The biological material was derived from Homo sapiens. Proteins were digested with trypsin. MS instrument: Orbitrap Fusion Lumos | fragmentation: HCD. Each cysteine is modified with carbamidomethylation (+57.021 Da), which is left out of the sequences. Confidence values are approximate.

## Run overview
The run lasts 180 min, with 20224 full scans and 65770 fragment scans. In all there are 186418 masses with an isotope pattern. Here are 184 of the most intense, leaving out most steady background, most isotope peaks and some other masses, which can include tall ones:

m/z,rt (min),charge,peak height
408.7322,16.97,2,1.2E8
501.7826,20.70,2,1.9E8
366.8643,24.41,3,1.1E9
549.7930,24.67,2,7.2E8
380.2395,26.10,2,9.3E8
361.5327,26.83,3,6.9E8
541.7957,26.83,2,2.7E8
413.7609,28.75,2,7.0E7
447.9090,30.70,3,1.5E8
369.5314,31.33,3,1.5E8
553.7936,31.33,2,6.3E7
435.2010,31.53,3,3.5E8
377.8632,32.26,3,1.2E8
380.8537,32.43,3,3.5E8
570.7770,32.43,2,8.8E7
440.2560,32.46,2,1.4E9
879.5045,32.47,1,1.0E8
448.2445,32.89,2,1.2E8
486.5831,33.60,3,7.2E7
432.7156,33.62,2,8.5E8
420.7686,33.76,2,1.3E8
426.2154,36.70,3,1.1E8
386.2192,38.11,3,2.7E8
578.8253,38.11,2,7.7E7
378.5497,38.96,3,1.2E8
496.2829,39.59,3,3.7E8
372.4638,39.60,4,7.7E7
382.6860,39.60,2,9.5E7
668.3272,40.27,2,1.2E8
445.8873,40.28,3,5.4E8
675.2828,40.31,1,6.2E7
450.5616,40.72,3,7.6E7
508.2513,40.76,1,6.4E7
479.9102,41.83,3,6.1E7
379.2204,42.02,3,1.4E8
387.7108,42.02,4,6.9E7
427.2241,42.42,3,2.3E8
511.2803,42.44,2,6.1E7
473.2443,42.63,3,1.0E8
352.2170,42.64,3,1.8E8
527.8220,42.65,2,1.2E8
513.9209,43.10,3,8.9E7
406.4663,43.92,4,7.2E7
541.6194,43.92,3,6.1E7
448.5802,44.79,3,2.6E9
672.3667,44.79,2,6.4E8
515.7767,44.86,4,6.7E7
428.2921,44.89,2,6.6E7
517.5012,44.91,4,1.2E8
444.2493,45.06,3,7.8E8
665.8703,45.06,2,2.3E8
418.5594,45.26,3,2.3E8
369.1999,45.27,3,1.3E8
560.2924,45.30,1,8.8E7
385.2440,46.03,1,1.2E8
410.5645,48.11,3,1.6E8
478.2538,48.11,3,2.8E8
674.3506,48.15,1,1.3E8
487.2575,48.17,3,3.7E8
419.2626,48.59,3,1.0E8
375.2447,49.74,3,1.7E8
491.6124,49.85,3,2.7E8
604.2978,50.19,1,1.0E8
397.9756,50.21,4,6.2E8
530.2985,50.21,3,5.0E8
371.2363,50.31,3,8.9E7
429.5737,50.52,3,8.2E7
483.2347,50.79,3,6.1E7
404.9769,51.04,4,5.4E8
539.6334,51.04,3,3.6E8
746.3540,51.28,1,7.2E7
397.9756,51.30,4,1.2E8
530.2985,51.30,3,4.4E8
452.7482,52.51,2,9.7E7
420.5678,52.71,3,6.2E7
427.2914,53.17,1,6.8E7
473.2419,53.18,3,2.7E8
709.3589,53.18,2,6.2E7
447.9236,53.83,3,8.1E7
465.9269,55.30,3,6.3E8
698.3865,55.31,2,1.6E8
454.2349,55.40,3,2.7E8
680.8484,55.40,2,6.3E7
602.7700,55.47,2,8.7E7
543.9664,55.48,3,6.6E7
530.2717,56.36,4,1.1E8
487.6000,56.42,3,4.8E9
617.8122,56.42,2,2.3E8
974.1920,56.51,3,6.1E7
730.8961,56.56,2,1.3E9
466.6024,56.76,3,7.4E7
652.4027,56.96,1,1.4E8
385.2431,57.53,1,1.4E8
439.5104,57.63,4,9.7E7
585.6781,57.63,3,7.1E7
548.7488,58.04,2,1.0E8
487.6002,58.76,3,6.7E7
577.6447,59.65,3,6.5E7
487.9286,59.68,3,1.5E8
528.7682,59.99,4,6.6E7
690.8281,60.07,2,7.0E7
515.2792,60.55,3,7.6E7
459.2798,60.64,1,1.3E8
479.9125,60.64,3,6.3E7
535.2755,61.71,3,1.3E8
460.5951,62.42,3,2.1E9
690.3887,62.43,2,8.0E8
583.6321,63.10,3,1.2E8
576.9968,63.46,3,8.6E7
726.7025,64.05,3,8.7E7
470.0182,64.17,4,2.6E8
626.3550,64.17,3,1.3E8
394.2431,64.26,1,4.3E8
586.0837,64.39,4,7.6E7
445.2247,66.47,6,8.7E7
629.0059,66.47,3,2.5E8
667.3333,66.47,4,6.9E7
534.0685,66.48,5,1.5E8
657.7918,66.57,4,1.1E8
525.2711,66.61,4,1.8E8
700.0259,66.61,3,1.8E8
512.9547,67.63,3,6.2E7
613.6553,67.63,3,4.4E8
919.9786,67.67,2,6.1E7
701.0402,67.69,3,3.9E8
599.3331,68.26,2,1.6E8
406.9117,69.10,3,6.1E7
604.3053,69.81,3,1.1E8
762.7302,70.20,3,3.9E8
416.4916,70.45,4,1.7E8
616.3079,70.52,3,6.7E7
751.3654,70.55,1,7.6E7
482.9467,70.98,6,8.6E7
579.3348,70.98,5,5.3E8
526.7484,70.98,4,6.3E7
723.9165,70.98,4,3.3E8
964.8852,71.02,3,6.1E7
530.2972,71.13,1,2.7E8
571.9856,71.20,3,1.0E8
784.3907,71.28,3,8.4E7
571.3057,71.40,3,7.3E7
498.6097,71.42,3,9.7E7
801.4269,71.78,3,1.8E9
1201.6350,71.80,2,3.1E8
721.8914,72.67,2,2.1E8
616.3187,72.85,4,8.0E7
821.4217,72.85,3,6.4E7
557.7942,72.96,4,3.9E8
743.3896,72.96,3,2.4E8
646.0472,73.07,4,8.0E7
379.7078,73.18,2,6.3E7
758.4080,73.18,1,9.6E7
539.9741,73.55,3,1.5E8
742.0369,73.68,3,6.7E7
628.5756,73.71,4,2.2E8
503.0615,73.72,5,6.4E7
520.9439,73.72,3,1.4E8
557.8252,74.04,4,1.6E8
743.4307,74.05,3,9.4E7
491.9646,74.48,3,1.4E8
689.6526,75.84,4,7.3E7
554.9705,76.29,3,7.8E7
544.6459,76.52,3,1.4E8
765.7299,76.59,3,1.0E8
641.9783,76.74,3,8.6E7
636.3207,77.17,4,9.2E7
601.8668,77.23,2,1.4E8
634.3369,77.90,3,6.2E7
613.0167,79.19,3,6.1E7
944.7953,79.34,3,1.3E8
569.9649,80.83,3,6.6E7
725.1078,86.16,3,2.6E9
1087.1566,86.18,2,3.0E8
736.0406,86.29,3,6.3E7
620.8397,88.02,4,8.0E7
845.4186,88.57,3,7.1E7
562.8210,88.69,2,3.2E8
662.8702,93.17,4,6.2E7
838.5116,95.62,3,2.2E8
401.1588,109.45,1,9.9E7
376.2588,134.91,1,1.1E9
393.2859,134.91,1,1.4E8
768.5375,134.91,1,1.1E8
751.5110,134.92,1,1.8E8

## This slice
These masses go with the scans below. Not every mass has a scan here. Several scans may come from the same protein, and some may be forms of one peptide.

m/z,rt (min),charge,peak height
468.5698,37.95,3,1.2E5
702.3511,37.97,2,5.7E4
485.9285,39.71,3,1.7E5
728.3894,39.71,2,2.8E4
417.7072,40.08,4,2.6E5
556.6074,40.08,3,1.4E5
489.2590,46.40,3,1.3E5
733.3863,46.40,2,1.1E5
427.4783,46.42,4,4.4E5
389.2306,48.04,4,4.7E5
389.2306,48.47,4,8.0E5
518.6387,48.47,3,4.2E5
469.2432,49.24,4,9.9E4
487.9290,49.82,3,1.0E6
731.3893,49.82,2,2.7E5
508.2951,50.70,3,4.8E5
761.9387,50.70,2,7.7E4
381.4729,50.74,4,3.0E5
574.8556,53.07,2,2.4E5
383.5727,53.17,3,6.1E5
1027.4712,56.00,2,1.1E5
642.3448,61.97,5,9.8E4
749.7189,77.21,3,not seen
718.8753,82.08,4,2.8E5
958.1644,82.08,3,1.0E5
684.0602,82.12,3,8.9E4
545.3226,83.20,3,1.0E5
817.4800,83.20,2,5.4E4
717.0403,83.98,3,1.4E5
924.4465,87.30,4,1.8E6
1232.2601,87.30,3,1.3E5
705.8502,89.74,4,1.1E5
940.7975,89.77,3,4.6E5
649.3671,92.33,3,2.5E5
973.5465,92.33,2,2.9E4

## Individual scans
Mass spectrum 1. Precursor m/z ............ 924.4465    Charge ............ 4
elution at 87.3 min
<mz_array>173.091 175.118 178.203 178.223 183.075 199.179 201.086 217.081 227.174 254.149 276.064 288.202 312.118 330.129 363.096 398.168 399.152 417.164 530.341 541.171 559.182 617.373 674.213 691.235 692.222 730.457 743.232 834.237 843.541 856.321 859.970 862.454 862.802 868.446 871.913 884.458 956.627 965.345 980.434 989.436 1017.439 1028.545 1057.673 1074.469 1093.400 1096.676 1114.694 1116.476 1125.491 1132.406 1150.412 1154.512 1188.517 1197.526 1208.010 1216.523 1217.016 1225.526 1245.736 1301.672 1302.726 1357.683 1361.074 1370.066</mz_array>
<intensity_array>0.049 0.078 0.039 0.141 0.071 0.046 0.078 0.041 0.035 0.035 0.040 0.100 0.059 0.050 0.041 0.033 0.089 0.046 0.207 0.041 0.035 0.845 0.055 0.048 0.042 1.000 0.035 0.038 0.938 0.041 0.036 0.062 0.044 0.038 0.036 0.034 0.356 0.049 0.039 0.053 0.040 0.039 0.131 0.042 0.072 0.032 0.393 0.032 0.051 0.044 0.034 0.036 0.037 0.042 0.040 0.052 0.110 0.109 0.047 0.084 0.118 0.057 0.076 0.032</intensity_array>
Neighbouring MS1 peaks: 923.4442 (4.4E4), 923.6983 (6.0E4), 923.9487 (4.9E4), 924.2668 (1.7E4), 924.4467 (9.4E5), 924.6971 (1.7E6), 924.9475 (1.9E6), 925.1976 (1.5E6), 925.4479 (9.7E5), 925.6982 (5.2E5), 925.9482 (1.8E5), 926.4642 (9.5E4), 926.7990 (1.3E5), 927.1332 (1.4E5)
Identified fragments: 175.118 y1 +R, 288.202 y2 +I, 530.341 y3 +K[+114.0429], 617.373 y4 +S, 730.457 y5 +I, 843.541 y6 +L, 956.627 y7 +L, 1057.673 y8 +T, 1114.694 y9 +G, 1245.736 y10 +M, 859.970 y17++, 1028.545 y20++ +HSL, 1301.672 y25++, 201.086 b2 +EA, 330.129 b3 +E, 417.164 b4 +S, 692.222 b6 +CD, 965.345 b8 +CL, 1093.400 b9 +Q, 1150.412 b10 +G, 1017.439 b18++, 1074.469 b20++ +GG, 1225.526 b24++, 1370.066 b27++ +MGT, 1096.676 y9-H2O, 183.075 b2-H2O, 312.118 b3-H2O, 399.152 b4-H2O, 559.182 b5-H2O, 674.213 b6-H2O, 834.237 b7-H2O, 1132.406 b10-H2O, 1116.476 b21-NH3++, 1188.517 b23-NH3++, 1216.523 b24-H2O++, 1217.016 b24-NH3++, 1361.074 b27-H2O++, 173.091 a2, 199.179 internal LL-CO, 217.081 internal ES, 227.174 internal LL, 276.064 internal CD, 363.096 internal SCD
Plausible peptides:
1. EAESCDCLQGFQLTHSLGGGTGSGMGTLLISK[+114.0429]IR	moderate, 75%
2. EAESCDCLQGFQLTHSLGGGTGSGMGTLLLSK[+114.0429]IR	very low, 25%
The I/L forms fit the peaks equally well.

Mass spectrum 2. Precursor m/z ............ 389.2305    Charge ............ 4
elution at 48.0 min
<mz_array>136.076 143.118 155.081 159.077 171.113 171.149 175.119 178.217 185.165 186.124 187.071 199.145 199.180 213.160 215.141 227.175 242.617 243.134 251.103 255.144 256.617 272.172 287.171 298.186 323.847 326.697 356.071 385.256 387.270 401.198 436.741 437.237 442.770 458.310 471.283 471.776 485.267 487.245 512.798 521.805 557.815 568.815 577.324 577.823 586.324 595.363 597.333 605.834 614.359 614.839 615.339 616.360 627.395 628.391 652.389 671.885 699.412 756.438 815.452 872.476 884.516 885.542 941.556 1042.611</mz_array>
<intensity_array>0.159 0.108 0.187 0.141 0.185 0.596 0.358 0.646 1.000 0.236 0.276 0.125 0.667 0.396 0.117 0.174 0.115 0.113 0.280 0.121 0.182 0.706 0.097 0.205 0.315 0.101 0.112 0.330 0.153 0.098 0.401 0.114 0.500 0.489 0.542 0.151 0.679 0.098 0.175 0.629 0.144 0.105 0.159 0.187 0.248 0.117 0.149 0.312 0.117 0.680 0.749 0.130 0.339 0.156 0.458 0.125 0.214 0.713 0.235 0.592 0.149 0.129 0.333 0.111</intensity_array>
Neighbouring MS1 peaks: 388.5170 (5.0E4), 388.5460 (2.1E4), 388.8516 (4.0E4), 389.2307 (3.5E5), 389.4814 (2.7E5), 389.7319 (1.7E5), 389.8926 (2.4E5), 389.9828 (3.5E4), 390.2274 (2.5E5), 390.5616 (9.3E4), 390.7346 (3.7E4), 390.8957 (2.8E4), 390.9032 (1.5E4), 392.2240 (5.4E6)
Identified fragments: 175.119 y1 +R, 272.172 y2 +P, 385.256 y3 +L, 627.395 y4 +K[+114.0429], 756.438 y5 +E, 442.770 y6++ +K, 941.556 y7 +G, 471.283 y7++, 1042.611 y8 +T, 521.805 y8++, 586.324 y9++ +E, 614.839 y10++ +G, 213.160 b2 +VL, 255.144 y2-NH3, 512.798 y8-H2O++, 577.324 y9-H2O++, 605.834 y10-H2O++, 185.165 a2, 143.118 internal LG-CO, 159.077 internal TG, 171.113 internal LG, 186.124 internal GK, 187.071 internal GE, 199.180 internal LL-CO, 227.175 internal LL, 287.171 internal TGK, 577.823 y9-H2O++ M+1, 615.339 y10++ M+1
Plausible peptides:
1. VLLGETGKEK[+114.0429]LPR	very high, 99%

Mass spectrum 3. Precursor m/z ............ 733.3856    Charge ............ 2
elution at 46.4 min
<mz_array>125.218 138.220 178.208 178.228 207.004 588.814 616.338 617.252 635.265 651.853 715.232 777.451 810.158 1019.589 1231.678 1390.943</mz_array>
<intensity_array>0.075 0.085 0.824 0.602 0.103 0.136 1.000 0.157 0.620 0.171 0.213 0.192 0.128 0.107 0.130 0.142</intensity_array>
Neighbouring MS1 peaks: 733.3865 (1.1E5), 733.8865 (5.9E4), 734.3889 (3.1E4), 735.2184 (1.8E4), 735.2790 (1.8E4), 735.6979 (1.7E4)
Identified fragments: 777.451 y7, 1019.589 y8 +K[+114.0429], 1231.678 y10 +PD, 616.338 y10++, 651.853 y11++ +A
Plausible peptides:
1. YAPDK[+114.0429]TSTVLTR	high, 90%

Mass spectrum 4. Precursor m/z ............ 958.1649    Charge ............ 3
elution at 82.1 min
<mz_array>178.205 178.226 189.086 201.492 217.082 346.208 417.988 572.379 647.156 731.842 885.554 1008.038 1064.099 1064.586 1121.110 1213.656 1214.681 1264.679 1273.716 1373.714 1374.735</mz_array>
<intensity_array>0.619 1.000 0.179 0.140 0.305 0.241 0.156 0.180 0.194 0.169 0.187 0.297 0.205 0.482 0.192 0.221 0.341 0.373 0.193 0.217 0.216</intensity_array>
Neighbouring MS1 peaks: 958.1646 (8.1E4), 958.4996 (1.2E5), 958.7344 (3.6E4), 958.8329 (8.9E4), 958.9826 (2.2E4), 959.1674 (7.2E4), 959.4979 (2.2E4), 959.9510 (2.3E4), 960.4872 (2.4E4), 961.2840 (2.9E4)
Identified fragments: 346.208 y3 +AQK, 572.379 y5 +LL, 885.554 y7 +AK[+114.0429], 1373.714 y11, 1064.099 y18++, 1213.656 y21++ +ADL, 217.082 b2 +SE, 189.086 a2
Plausible peptides:
1. SEETADLLAEKAQITEEEAK[+114.0429]LLAQK	high, 90%

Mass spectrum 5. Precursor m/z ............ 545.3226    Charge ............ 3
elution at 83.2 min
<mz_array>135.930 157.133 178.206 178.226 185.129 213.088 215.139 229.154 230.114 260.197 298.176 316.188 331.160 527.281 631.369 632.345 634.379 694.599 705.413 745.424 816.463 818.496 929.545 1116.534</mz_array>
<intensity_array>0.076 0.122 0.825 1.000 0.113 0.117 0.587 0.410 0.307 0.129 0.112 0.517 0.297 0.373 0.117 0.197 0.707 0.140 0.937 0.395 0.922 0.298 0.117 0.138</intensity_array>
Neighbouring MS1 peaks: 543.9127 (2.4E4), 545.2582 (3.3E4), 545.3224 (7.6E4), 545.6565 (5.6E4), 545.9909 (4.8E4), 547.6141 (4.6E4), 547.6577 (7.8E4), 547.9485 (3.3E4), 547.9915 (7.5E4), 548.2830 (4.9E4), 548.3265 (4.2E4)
Identified fragments: 260.197 y2 +LK, 634.379 y6, 705.413 y7 +A, 818.496 y8 +L, 632.345 b4, 745.424 b5 +L, 816.463 b6 +A, 929.545 b7 +L, 157.133 internal LA-CO, 185.129 internal LA
Plausible peptides:
1. LK[+114.0429]EFLALASSSLLK	high, 90%

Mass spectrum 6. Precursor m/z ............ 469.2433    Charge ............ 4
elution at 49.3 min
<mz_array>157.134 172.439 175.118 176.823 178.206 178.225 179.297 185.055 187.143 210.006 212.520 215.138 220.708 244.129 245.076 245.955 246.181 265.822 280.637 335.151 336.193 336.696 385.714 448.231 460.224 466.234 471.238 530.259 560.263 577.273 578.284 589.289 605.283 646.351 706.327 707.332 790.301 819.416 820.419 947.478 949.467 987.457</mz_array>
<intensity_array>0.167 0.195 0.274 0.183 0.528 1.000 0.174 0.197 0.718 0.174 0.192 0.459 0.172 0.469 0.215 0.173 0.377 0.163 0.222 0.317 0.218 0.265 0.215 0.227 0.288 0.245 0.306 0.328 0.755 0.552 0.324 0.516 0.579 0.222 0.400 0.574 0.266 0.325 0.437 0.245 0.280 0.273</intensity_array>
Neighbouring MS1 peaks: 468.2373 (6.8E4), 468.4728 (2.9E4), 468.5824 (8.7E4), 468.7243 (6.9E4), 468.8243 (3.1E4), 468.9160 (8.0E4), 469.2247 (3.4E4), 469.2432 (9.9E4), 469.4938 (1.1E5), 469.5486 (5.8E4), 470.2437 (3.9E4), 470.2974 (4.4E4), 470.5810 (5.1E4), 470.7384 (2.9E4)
Identified fragments: 246.181 y2 +VK, 605.283 y5 +DED, 706.327 y6 +T, 819.416 y7 +L, 385.714 b6++, 987.457 y9-H2O
Plausible peptides:
1. K[+114.0429]DNKVAVGELTDEDVK	moderate, 70%
2. KDNK[+114.0429]VAVGELTDEDVK	very low, 15%
Localization is not certain.

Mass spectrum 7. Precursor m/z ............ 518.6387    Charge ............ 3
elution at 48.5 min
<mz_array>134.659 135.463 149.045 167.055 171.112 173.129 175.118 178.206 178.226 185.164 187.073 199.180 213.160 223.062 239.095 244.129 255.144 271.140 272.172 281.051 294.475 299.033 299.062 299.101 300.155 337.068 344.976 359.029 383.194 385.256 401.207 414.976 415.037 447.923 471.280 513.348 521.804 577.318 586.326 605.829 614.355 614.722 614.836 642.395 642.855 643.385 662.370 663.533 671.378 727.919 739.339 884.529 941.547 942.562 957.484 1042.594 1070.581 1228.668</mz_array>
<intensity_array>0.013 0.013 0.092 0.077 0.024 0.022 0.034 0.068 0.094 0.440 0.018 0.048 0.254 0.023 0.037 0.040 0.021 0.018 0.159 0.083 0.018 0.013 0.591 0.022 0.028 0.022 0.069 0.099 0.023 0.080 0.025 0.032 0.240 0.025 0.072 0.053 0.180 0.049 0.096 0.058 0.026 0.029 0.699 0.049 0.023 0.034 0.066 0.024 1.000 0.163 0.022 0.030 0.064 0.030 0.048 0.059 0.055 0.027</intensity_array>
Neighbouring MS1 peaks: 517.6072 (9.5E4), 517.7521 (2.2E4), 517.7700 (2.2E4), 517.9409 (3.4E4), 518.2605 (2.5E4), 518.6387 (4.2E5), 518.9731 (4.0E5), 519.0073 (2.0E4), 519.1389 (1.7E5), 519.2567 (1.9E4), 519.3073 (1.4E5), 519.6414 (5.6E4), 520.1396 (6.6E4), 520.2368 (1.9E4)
The same neutral mass as scan 2, at another charge and at about the same time. A modification may sit on another residue here, which would move the fragments between the two sites. The peaks in common include scan 2's y2, y3, y7, y7++, y8, y8++, y9++ and y10++.
Identified fragments: 175.118 y1 +R, 272.172 y2 +P, 385.256 y3 +L, 513.348 y4 +K, 642.395 y5 +E, 884.529 y6 +K[+114.0429], 941.547 y7 +G, 471.280 y7++, 1042.594 y8 +T, 521.804 y8++, 586.326 y9++ +E, 1228.668 y10 +G, 614.836 y10++, 671.378 y11++ +L, 447.923 y11+++, 727.919 y12++ +L, 213.160 b2 +VL, 255.144 y2-NH3, 577.318 y9-H2O++, 605.829 y10-H2O++, 662.370 y11-H2O++, 185.164 a2, 171.112 internal LG, 187.073 internal GE, 300.155 internal LGE
Plausible peptides:
1. VLLGETGK[+114.0429]EKLPR	very high, 99%

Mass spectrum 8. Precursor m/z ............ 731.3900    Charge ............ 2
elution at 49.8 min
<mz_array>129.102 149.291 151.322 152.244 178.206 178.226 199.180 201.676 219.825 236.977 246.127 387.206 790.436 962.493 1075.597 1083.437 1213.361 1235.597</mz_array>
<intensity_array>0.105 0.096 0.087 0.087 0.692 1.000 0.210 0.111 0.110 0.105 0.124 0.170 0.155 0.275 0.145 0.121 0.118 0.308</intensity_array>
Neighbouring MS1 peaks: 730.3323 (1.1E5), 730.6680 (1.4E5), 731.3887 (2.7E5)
Identified fragments: 790.436 y7, 962.493 y9 +GD, 1235.597 y11 +CL, 387.206 b3 +IIC, 129.102 y1-H2O, 199.180 a2
Plausible peptides:
1. IICLGDSAVGK[+114.0429]SK	high, 85%

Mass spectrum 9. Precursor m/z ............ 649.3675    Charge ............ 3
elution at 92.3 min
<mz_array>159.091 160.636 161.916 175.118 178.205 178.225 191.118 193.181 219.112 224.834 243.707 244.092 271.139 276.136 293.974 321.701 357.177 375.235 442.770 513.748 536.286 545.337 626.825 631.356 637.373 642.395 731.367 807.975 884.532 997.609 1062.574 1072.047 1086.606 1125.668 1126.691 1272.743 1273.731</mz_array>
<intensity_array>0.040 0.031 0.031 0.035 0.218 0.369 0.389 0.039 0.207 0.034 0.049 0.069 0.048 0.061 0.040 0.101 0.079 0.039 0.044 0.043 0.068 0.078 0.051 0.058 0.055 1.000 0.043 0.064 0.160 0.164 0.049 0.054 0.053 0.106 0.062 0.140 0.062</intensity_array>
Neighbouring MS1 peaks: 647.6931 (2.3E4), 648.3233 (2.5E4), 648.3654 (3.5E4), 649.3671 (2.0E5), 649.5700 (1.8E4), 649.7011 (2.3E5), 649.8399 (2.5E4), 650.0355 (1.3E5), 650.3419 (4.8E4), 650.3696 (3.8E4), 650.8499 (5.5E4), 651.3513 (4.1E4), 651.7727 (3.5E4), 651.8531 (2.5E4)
Identified fragments: 175.118 y1 +R, 375.235 y3 +SL, 545.337 y5 +GL, 642.395 y6 +P, 321.701 y6++, 884.532 y7 +K[+114.0429], 442.770 y7++, 997.609 y8 +L, 1125.668 y9 +Q, 1272.743 y10 +F, 219.112 b2 +AF, 1062.574 b9, 191.118 a2, 244.092 internal DQ, 276.136 internal FQ, 357.177 internal LDQ, 631.356 internal FQLK[+114.0429]
Plausible peptides:
1. AFLDQVFQLK[+114.0429]PGLSLR	very high, 99%

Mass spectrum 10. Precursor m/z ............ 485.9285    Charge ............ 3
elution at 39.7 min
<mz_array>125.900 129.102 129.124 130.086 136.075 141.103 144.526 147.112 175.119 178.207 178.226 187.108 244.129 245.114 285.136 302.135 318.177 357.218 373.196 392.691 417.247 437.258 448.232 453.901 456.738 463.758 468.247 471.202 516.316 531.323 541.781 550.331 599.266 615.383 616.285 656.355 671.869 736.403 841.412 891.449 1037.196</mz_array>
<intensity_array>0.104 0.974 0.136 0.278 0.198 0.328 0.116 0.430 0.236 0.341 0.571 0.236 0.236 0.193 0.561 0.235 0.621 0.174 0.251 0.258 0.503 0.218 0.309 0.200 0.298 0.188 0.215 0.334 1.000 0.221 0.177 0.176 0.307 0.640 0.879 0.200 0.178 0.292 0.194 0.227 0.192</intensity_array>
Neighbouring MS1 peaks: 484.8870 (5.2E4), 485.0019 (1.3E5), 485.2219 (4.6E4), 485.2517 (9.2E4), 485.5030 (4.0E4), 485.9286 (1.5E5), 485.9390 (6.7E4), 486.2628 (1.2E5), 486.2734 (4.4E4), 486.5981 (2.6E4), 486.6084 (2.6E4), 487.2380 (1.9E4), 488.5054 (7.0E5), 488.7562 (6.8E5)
Identified fragments: 147.112 y1 +K, 318.177 y3 +GN, 417.247 y4 +V, 516.316 y5 +V, 615.383 y6 +V, 285.136 b2 +HF, 471.202 b4 +AD, 599.266 b5 +Q, 841.412 b6 +K[+114.0429], 129.102 y1-H2O, 130.086 y1-NH3, 244.129 y2-NH3
Plausible peptides:
1. HFADQK[+114.0429]VVVGNK	very high, 99%

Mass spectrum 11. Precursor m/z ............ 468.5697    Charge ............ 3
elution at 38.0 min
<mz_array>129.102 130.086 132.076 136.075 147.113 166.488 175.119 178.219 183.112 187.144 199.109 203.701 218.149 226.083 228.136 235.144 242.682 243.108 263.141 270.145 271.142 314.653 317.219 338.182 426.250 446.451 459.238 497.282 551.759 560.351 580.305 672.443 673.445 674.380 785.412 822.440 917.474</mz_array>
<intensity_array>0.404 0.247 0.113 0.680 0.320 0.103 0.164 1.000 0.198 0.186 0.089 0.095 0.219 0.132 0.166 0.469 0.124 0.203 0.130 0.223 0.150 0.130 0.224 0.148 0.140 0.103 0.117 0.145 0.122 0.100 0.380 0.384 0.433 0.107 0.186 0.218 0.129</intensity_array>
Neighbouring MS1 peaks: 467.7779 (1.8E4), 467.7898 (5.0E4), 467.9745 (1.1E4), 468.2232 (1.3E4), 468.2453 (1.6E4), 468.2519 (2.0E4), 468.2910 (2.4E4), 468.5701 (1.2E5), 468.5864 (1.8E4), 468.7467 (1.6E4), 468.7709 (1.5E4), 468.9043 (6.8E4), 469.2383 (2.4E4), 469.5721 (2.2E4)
Identified fragments: 147.113 y1 +K, 218.149 y2 +A, 317.219 y3 +V, 674.380 y5 +DK[+114.0429], 917.474 y7 +DQ, 459.238 y7++, 228.136 b2 +LN, 129.102 y1-H2O, 130.086 y1-NH3, 785.412 y6-NH3, 338.182 b3-H2O
Plausible peptides:
1. LNQMDQDK[+114.0429]VAK	very high, 99%

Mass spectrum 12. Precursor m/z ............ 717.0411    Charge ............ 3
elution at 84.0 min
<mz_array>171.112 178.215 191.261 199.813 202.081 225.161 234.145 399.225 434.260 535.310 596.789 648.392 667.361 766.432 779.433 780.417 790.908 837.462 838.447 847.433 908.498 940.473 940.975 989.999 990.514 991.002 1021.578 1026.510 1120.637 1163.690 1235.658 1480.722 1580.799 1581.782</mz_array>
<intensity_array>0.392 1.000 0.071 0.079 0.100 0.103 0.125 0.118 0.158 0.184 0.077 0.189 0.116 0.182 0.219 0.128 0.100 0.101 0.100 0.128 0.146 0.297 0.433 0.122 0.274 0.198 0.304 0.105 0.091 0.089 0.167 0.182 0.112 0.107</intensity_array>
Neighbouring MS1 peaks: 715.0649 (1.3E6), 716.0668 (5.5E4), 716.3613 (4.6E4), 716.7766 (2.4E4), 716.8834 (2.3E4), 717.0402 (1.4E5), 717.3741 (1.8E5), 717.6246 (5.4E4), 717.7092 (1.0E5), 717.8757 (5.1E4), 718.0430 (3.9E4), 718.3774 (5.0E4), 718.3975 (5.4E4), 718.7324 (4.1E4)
Identified fragments: 234.145 y2 +SK, 434.260 y4 +SL, 535.310 y5 +T, 648.392 y6 +I, 779.433 y7 +M, 1021.578 y8 +K[+114.0429], 1120.637 y9 +V, 1235.658 y10 +D, 1580.799 y13 +TDE, 790.908 y13++, 847.433 y14++ +L, 940.473 y16++ +GE, 989.999 y17++ +V, 171.112 b2 +VA, 838.447 y14-H2O++, 399.225 internal VGEL, 940.975 y16++ M+1
Plausible peptides:
1. VAVGELTDEDVK[+114.0429]MITSLSK	very high, 99%

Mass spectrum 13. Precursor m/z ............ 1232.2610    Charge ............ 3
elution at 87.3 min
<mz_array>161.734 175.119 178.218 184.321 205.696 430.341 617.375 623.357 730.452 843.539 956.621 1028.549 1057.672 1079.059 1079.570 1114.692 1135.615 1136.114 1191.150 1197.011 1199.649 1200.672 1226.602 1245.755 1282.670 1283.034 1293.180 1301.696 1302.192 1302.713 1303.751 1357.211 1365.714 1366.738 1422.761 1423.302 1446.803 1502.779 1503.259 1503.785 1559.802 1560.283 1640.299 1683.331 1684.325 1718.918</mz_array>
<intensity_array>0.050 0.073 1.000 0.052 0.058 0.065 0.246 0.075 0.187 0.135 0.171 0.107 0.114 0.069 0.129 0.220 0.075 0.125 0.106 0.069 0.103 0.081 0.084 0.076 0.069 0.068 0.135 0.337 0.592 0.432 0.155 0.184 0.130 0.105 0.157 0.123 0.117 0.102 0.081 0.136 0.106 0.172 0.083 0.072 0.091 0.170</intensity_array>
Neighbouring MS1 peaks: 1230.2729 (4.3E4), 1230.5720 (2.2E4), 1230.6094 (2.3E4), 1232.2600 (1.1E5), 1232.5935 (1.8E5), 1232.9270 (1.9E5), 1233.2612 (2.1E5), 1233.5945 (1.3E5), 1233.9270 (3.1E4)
Identified fragments: 175.119 y1 +R, 617.375 y4 +SK[+114.0429]I, 730.452 y5 +I, 843.539 y6 +L, 956.621 y7 +L, 1057.672 y8 +T, 1114.692 y9 +G, 1446.803 y13, 1718.918 y17, 1028.549 y20++ +HSL, 1079.059 y21++ +T, 1135.615 y22++ +L, 1199.649 y23++ +Q, 1301.696 y25++ +GF, 1365.714 y26++ +Q, 1559.802 y29++ +DCL, 1683.331 y31++ +SC, 1197.011 b23++, 1191.150 y23-NH3++, 1293.180 y25-NH3++, 1357.211 y26-NH3++, 1226.602 parent-NH3+++, 1079.570 y21++ M+1, 1136.114 y22++ M+1, 1302.192 y25++ M+1
Plausible peptides:
1. EAESCDCLQGFQLTHSLGGGTGSGMGTLLISK[+114.0429]IR	moderate, 75%
2. EAESCDCLQGFQLTHSLGGGTGSGMGTLLLSK[+114.0429]IR	very low, 25%
The I/L forms fit the peaks equally well.

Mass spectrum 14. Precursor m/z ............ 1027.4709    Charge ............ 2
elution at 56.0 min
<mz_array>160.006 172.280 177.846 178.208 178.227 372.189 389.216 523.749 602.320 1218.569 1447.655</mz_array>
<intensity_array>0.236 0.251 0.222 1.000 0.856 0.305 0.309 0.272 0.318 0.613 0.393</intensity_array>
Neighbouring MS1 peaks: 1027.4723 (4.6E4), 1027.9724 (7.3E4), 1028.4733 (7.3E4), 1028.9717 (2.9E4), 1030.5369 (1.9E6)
Identified fragments: 389.216 y3 +QNK, 602.320 y5 +NV, 1218.569 y10, 372.189 y3-NH3
Plausible peptides:
1. MSM[+15.9949]K[+114.0429]EVDEQMLNVQNK	very low, 35%
2. M[+15.9949]SMK[+114.0429]EVDEQMLNVQNK	very low, 25%
Localization is not certain.

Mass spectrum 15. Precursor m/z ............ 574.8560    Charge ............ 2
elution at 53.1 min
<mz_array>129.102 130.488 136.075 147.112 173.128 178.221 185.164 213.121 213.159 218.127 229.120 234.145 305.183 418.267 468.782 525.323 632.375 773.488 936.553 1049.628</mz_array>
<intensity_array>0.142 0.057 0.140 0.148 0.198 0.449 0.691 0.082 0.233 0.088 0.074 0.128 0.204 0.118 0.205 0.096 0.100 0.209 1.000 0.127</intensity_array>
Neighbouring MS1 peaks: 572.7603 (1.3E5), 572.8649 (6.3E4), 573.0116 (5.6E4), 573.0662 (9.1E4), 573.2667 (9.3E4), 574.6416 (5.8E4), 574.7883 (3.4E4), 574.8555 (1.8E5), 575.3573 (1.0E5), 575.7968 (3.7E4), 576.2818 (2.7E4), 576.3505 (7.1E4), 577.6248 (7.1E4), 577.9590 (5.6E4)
Identified fragments: 147.112 y1 +K, 234.145 y2 +S, 305.183 y3 +A, 418.267 y4 +L, 773.488 y6 +K[+114.0429]L, 936.553 y7 +Y, 468.782 y7++, 1049.628 y8 +I, 525.323 y8++, 213.159 b2 +VI, 129.102 y1-H2O, 185.164 a2, 632.375 internal IYK[+114.0429]L, 136.075 imm Y
Plausible peptides:
1. VIYK[+114.0429]LLASK	very high, 99%

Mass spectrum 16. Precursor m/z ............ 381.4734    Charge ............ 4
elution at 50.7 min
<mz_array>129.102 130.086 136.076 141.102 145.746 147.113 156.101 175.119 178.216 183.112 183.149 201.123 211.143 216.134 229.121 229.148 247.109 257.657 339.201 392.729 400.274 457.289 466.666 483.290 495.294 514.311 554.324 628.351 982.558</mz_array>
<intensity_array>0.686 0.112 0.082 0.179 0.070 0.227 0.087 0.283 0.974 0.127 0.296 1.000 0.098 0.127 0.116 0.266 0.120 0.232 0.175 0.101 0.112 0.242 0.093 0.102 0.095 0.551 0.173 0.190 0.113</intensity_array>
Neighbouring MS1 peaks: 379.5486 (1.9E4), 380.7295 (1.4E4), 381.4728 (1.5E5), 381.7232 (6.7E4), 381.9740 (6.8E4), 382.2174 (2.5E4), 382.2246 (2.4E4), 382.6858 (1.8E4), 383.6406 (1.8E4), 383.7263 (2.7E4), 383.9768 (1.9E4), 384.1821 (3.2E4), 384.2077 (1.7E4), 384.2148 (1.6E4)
Identified fragments: 175.119 y1 +R, 514.311 y3 +PK[+114.0429], 257.657 y3++, 628.351 y4 +N, 229.121 b2 +DL, 201.123 a2, 339.201 internal PIGA
Plausible peptides:
1. DLSKPIGALNPK[+114.0429]R	high, 85%

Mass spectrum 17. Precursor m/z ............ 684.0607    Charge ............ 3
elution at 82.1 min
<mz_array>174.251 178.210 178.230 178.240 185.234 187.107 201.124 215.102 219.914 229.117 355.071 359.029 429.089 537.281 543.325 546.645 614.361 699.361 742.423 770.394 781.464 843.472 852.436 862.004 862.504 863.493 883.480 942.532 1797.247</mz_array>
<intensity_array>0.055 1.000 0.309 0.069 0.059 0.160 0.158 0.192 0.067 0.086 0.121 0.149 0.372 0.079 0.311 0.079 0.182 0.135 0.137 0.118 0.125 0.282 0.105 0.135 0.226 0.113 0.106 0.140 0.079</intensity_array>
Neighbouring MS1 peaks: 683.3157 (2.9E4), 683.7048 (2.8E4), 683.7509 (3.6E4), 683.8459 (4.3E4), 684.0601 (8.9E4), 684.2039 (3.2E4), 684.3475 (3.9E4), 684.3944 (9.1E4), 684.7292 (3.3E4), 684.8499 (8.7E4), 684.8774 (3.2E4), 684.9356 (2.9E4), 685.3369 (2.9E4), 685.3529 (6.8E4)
Identified fragments: 543.325 y5, 614.361 y6 +A, 742.423 y7 +Q, 843.472 y8 +T, 942.532 y9 +V, 862.004 y16++, 215.102 b2 +DV, 187.107 a2, 862.504 y16++ M+1
Plausible peptides:
1. DVLPK[+114.0429]LAGSLVTQAPISAR	high, 90%

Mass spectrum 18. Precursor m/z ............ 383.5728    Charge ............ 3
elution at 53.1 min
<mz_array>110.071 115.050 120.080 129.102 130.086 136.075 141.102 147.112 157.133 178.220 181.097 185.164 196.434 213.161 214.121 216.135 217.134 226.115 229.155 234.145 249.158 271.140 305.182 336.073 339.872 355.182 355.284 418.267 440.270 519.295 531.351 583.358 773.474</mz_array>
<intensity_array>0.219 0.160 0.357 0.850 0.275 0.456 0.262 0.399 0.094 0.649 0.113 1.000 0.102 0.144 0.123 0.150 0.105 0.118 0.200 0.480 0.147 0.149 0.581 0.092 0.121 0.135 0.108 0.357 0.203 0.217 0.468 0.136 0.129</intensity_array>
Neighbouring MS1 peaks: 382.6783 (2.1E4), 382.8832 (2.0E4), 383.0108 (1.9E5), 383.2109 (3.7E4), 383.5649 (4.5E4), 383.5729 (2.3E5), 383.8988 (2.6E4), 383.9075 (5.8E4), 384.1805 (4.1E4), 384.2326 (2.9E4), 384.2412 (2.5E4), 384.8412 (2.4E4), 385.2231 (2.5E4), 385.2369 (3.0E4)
Same neutral mass as scan 15, at another charge and at about the same time. Recurring here: scan 15's b2, y1, y2, y3 and y4.
Identified fragments: 147.112 y1 +K, 234.145 y2 +S, 305.182 y3 +A, 418.267 y4 +L, 531.351 y5 +L, 213.161 b2 +VI, 129.102 y1-H2O, 130.086 y1-NH3, 216.135 y2-H2O, 185.164 a2, 519.295 internal IYK[+114.0429], 136.075 imm Y
Plausible peptides:
1. VIYK[+114.0429]LLASK	very high, 99%

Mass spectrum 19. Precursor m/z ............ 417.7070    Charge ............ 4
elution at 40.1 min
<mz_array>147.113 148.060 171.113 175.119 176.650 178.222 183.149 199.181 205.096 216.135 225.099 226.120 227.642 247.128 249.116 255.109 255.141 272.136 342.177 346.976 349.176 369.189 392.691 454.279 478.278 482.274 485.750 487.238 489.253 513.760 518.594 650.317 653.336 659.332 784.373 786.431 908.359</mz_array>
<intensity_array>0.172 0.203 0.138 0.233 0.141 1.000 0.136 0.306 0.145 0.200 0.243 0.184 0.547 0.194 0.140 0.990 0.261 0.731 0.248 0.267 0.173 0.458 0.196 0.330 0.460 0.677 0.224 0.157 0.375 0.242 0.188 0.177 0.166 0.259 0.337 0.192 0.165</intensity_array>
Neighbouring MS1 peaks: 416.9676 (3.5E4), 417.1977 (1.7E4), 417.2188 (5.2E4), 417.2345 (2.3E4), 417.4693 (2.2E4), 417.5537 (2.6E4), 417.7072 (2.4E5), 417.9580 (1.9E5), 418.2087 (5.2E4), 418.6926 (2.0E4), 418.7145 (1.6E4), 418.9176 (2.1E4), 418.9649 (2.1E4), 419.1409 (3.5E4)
Identified fragments: 342.177 y3 +SHV, 349.176 y6++ +HAF, 784.373 y7 +S, 392.691 y7++, 513.760 y8++ +K[+114.0429], 650.317 y10++ +LC, 272.136 b2 +DR, 369.189 b3 +P, 482.274 b4 +L, 255.109 b2-NH3, 454.279 a4, 225.099 internal SH
Plausible peptides:
1. DRPLCK[+114.0429]SHAFSHV	very high, 99%

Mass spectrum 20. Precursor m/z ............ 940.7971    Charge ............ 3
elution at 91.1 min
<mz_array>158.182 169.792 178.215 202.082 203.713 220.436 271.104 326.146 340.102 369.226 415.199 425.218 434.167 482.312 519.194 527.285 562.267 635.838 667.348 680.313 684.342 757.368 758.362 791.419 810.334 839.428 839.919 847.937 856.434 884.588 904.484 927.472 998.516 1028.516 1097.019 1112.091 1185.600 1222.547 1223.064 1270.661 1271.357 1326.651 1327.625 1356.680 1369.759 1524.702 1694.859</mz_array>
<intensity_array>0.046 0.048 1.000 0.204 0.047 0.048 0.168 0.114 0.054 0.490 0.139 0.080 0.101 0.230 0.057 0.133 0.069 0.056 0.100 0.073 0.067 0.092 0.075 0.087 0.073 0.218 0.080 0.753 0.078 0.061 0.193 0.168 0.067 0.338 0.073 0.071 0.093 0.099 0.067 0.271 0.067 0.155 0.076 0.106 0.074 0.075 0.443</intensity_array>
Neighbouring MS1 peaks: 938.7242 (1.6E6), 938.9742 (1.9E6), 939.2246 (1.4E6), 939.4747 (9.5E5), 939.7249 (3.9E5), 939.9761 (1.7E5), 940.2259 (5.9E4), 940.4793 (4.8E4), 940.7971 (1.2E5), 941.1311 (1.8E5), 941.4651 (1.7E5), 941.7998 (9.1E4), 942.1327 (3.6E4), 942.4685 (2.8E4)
Identified fragments: 369.226 y3 +PPR, 482.312 y4 +I, 757.368 y6 +CD, 856.434 y7 +V, 927.472 y8 +A, 1028.516 y9 +T, 1270.661 y10 +K[+114.0429], 635.838 y10++, 1694.859 y14, 847.937 y14++, 904.484 y15++ +I, 202.082 b2 +NS, 839.428 y14-NH3++, 271.104 b3-H2O, 434.167 b4-H2O, 680.313 b6-H2O, 810.334 b7-NH3, 326.146 internal PNN, 415.199 internal VEW, 425.218 internal PNNV, 562.267 internal FVEW, 667.348 internal PNNVK[+114.0429]
Plausible peptides:
1. NSSYFVEWIPNNVK[+114.0429]TAVCDIPPR	high, 90%

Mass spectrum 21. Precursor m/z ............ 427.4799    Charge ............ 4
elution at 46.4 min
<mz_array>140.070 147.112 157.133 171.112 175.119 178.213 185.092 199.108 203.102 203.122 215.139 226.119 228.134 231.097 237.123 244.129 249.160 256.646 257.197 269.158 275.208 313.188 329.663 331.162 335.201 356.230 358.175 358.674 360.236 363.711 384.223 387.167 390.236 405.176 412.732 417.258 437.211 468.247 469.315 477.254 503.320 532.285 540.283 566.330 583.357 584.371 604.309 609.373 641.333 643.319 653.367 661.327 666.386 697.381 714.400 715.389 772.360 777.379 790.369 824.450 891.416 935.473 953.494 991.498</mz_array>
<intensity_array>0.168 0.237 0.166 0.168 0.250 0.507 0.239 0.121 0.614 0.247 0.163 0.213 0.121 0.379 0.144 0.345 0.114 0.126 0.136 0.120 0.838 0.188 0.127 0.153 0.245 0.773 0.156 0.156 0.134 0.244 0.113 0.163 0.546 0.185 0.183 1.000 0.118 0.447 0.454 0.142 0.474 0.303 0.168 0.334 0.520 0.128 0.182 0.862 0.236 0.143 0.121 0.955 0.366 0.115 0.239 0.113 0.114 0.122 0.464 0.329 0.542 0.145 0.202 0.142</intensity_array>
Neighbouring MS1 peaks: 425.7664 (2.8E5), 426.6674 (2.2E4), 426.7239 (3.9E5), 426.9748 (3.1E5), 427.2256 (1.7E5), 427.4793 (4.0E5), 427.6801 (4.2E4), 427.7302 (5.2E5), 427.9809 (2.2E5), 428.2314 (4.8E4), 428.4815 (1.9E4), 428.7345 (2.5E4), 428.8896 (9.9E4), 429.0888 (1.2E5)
Identified fragments: 147.112 y1 +K, 275.208 y2 +K, 390.236 y3 +D, 503.320 y4 +I, 666.386 y5 +Y, 384.223 y6++ +T, 824.450 y7 +G, 412.732 y7++, 953.494 y8 +E, 477.254 y8++, 199.108 b2 +TP, 641.333 b5 +K[+114.0429]EA, 257.197 y2-H2O, 935.473 y8-H2O, 468.247 y8-H2O++, 171.112 a2, 540.283 internal PK[+114.0429]EA, 653.367 internal PK[+114.0429]EAI
Plausible peptides:
1. TPK[+114.0429]EAIEGTYIDKK	very high, 99%

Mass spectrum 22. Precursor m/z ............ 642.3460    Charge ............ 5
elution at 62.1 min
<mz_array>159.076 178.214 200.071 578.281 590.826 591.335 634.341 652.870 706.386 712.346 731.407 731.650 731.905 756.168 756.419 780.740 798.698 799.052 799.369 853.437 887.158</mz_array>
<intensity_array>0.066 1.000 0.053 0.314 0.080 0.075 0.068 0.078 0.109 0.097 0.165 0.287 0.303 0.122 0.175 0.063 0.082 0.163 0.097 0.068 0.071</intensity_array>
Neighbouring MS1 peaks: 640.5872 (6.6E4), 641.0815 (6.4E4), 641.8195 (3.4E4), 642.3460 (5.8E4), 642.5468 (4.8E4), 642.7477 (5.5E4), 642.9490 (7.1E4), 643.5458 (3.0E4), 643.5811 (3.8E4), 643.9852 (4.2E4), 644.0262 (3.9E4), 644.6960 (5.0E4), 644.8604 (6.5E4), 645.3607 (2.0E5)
Identified fragments: no ion series assigned
Plausible peptides: no peptide assigned

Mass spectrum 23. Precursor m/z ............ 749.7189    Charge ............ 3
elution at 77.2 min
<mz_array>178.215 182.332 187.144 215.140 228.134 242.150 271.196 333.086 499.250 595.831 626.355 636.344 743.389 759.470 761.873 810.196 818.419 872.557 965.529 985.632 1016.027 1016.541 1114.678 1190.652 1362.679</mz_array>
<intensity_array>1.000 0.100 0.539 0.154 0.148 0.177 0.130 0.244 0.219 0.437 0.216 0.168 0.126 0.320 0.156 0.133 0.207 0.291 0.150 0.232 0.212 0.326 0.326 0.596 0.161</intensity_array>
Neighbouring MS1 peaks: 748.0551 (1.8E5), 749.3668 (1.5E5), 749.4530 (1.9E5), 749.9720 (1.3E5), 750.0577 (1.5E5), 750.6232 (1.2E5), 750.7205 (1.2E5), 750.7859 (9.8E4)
Identified fragments: 1190.652 y10, 595.831 y10++, 1362.679 y12 +GD, 761.873 y13++ +C, 818.419 y14++ +L, 499.250 b5, 333.086 internal CGD
Plausible peptides:
1. GDINVLLCGDPGTAKSQFLK[+114.0429]	moderate, 80%
2. GDINVLLCGDPGTAK[+114.0429]SQFLK	very low, 10%
Localization is not certain.

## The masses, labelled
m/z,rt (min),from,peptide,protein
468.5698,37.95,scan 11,LNQMDQDK[+114.0429]VAK,MCM2
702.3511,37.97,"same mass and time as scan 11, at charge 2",LNQMDQDK[+114.0429]VAK,MCM2
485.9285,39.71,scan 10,HFADQK[+114.0429]VVVGNK,TTI1
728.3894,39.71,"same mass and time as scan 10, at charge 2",HFADQK[+114.0429]VVVGNK,TTI1
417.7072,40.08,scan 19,DRPLCK[+114.0429]SHAFSHV,PDLIM7
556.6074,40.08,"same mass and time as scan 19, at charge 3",DRPLCK[+114.0429]SHAFSHV,PDLIM7
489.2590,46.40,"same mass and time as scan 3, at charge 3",YAPDK[+114.0429]TSTVLTR,PDLIM7
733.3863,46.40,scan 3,YAPDK[+114.0429]TSTVLTR,PDLIM7
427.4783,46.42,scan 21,TPK[+114.0429]EAIEGTYIDKK,RPS11
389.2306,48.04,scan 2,VLLGETGKEK[+114.0429]LPR,RPS11
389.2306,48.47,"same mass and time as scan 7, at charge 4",VLLGETGK[+114.0429]EKLPR,RPS11
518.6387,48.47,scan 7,VLLGETGK[+114.0429]EKLPR,RPS11
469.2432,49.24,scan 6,K[+114.0429]DNKVAVGELTDEDVK (site uncertain),MCM2
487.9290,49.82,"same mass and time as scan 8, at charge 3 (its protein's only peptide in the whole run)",IICLGDSAVGK[+114.0429]SK,RABL2A (or a close relative) (rests on one peptide)
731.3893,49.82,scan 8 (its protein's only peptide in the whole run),IICLGDSAVGK[+114.0429]SK,RABL2A (or a close relative) (rests on one peptide)
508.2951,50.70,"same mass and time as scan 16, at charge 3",DLSKPIGALNPK[+114.0429]R,LRBA (or a close relative)
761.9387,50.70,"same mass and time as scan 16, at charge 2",DLSKPIGALNPK[+114.0429]R,LRBA (or a close relative)
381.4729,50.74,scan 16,DLSKPIGALNPK[+114.0429]R,LRBA (or a close relative)
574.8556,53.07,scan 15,VIYK[+114.0429]LLASK,LRBA (or a close relative)
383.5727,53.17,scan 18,VIYK[+114.0429]LLASK,LRBA (or a close relative)
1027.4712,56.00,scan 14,MSM[+15.9949]K[+114.0429]EVDEQMLNVQNK (only a guess),"TUBB (or a close relative), if the peptide is right"
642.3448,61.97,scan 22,unlabelled,-
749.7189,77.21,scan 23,GDINVLLCGDPGTAKSQFLK[+114.0429] (site uncertain),MCM2
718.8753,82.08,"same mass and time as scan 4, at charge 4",SEETADLLAEKAQITEEEAK[+114.0429]LLAQK,NF2
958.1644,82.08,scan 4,SEETADLLAEKAQITEEEAK[+114.0429]LLAQK,NF2
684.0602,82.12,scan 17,DVLPK[+114.0429]LAGSLVTQAPISAR,TTI1
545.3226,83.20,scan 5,LK[+114.0429]EFLALASSSLLK,NCKAP1
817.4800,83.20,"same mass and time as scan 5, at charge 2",LK[+114.0429]EFLALASSSLLK,NCKAP1
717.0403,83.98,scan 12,VAVGELTDEDVK[+114.0429]MITSLSK,MCM2
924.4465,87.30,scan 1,EAESCDCLQGFQLTHSLGGGTGSGMGTLLISK[+114.0429]IR (I or L uncertain),TUBB (or a close relative)
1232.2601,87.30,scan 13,EAESCDCLQGFQLTHSLGGGTGSGMGTLLISK[+114.0429]IR (I or L uncertain),TUBB (or a close relative)
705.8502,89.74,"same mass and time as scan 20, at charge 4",NSSYFVEWIPNNVK[+114.0429]TAVCDIPPR,TUBB (or a close relative)
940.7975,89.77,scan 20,NSSYFVEWIPNNVK[+114.0429]TAVCDIPPR,TUBB (or a close relative)
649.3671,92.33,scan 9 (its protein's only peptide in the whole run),AFLDQVFQLK[+114.0429]PGLSLR,C9orf72 (rests on one peptide)
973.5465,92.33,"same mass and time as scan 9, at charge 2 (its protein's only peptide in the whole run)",AFLDQVFQLK[+114.0429]PGLSLR,C9orf72 (rests on one peptide)

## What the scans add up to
- Scans 1, 13 and 20: 2 peptides of Tubulin beta chain (TUBB, P07437). These scans cover residues 123-156 and 337-359 of its 444 residues. Each could also come from a close relative. Scan 14 may belong here too.
- Scans 2, 7 and 21: 2 peptides of Small ribosomal subunit protein uS17 (RPS11, P62280). These scans cover residues 23-35 and 46-59 of its 158 residues.
- Scans 3 and 19: 2 peptides of PDZ and LIM domain protein 7 (PDLIM7, Q9NR12). These scans cover residues 234-245 and 445-457 of its 457 residues.
- Scans 6, 11, 12 and 23: 4 peptides of DNA replication licensing factor MCM2 (MCM2, P49736). These scans cover residues 447-469, 515-534 and 735-745 of its 904 residues.
- Scans 10 and 17: 2 peptides of TELO2-interacting protein 1 homolog (TTI1, O43156). These scans cover residues 357-368 and 951-969 of its 1089 residues.
- Scans 15, 16 and 18: 2 peptides of Lipopolysaccharide-responsive and beige-like anchor protein (LRBA, P50851). These scans cover residues 723-731 and 2268-2280 of its 2863 residues. Each could also come from a close relative.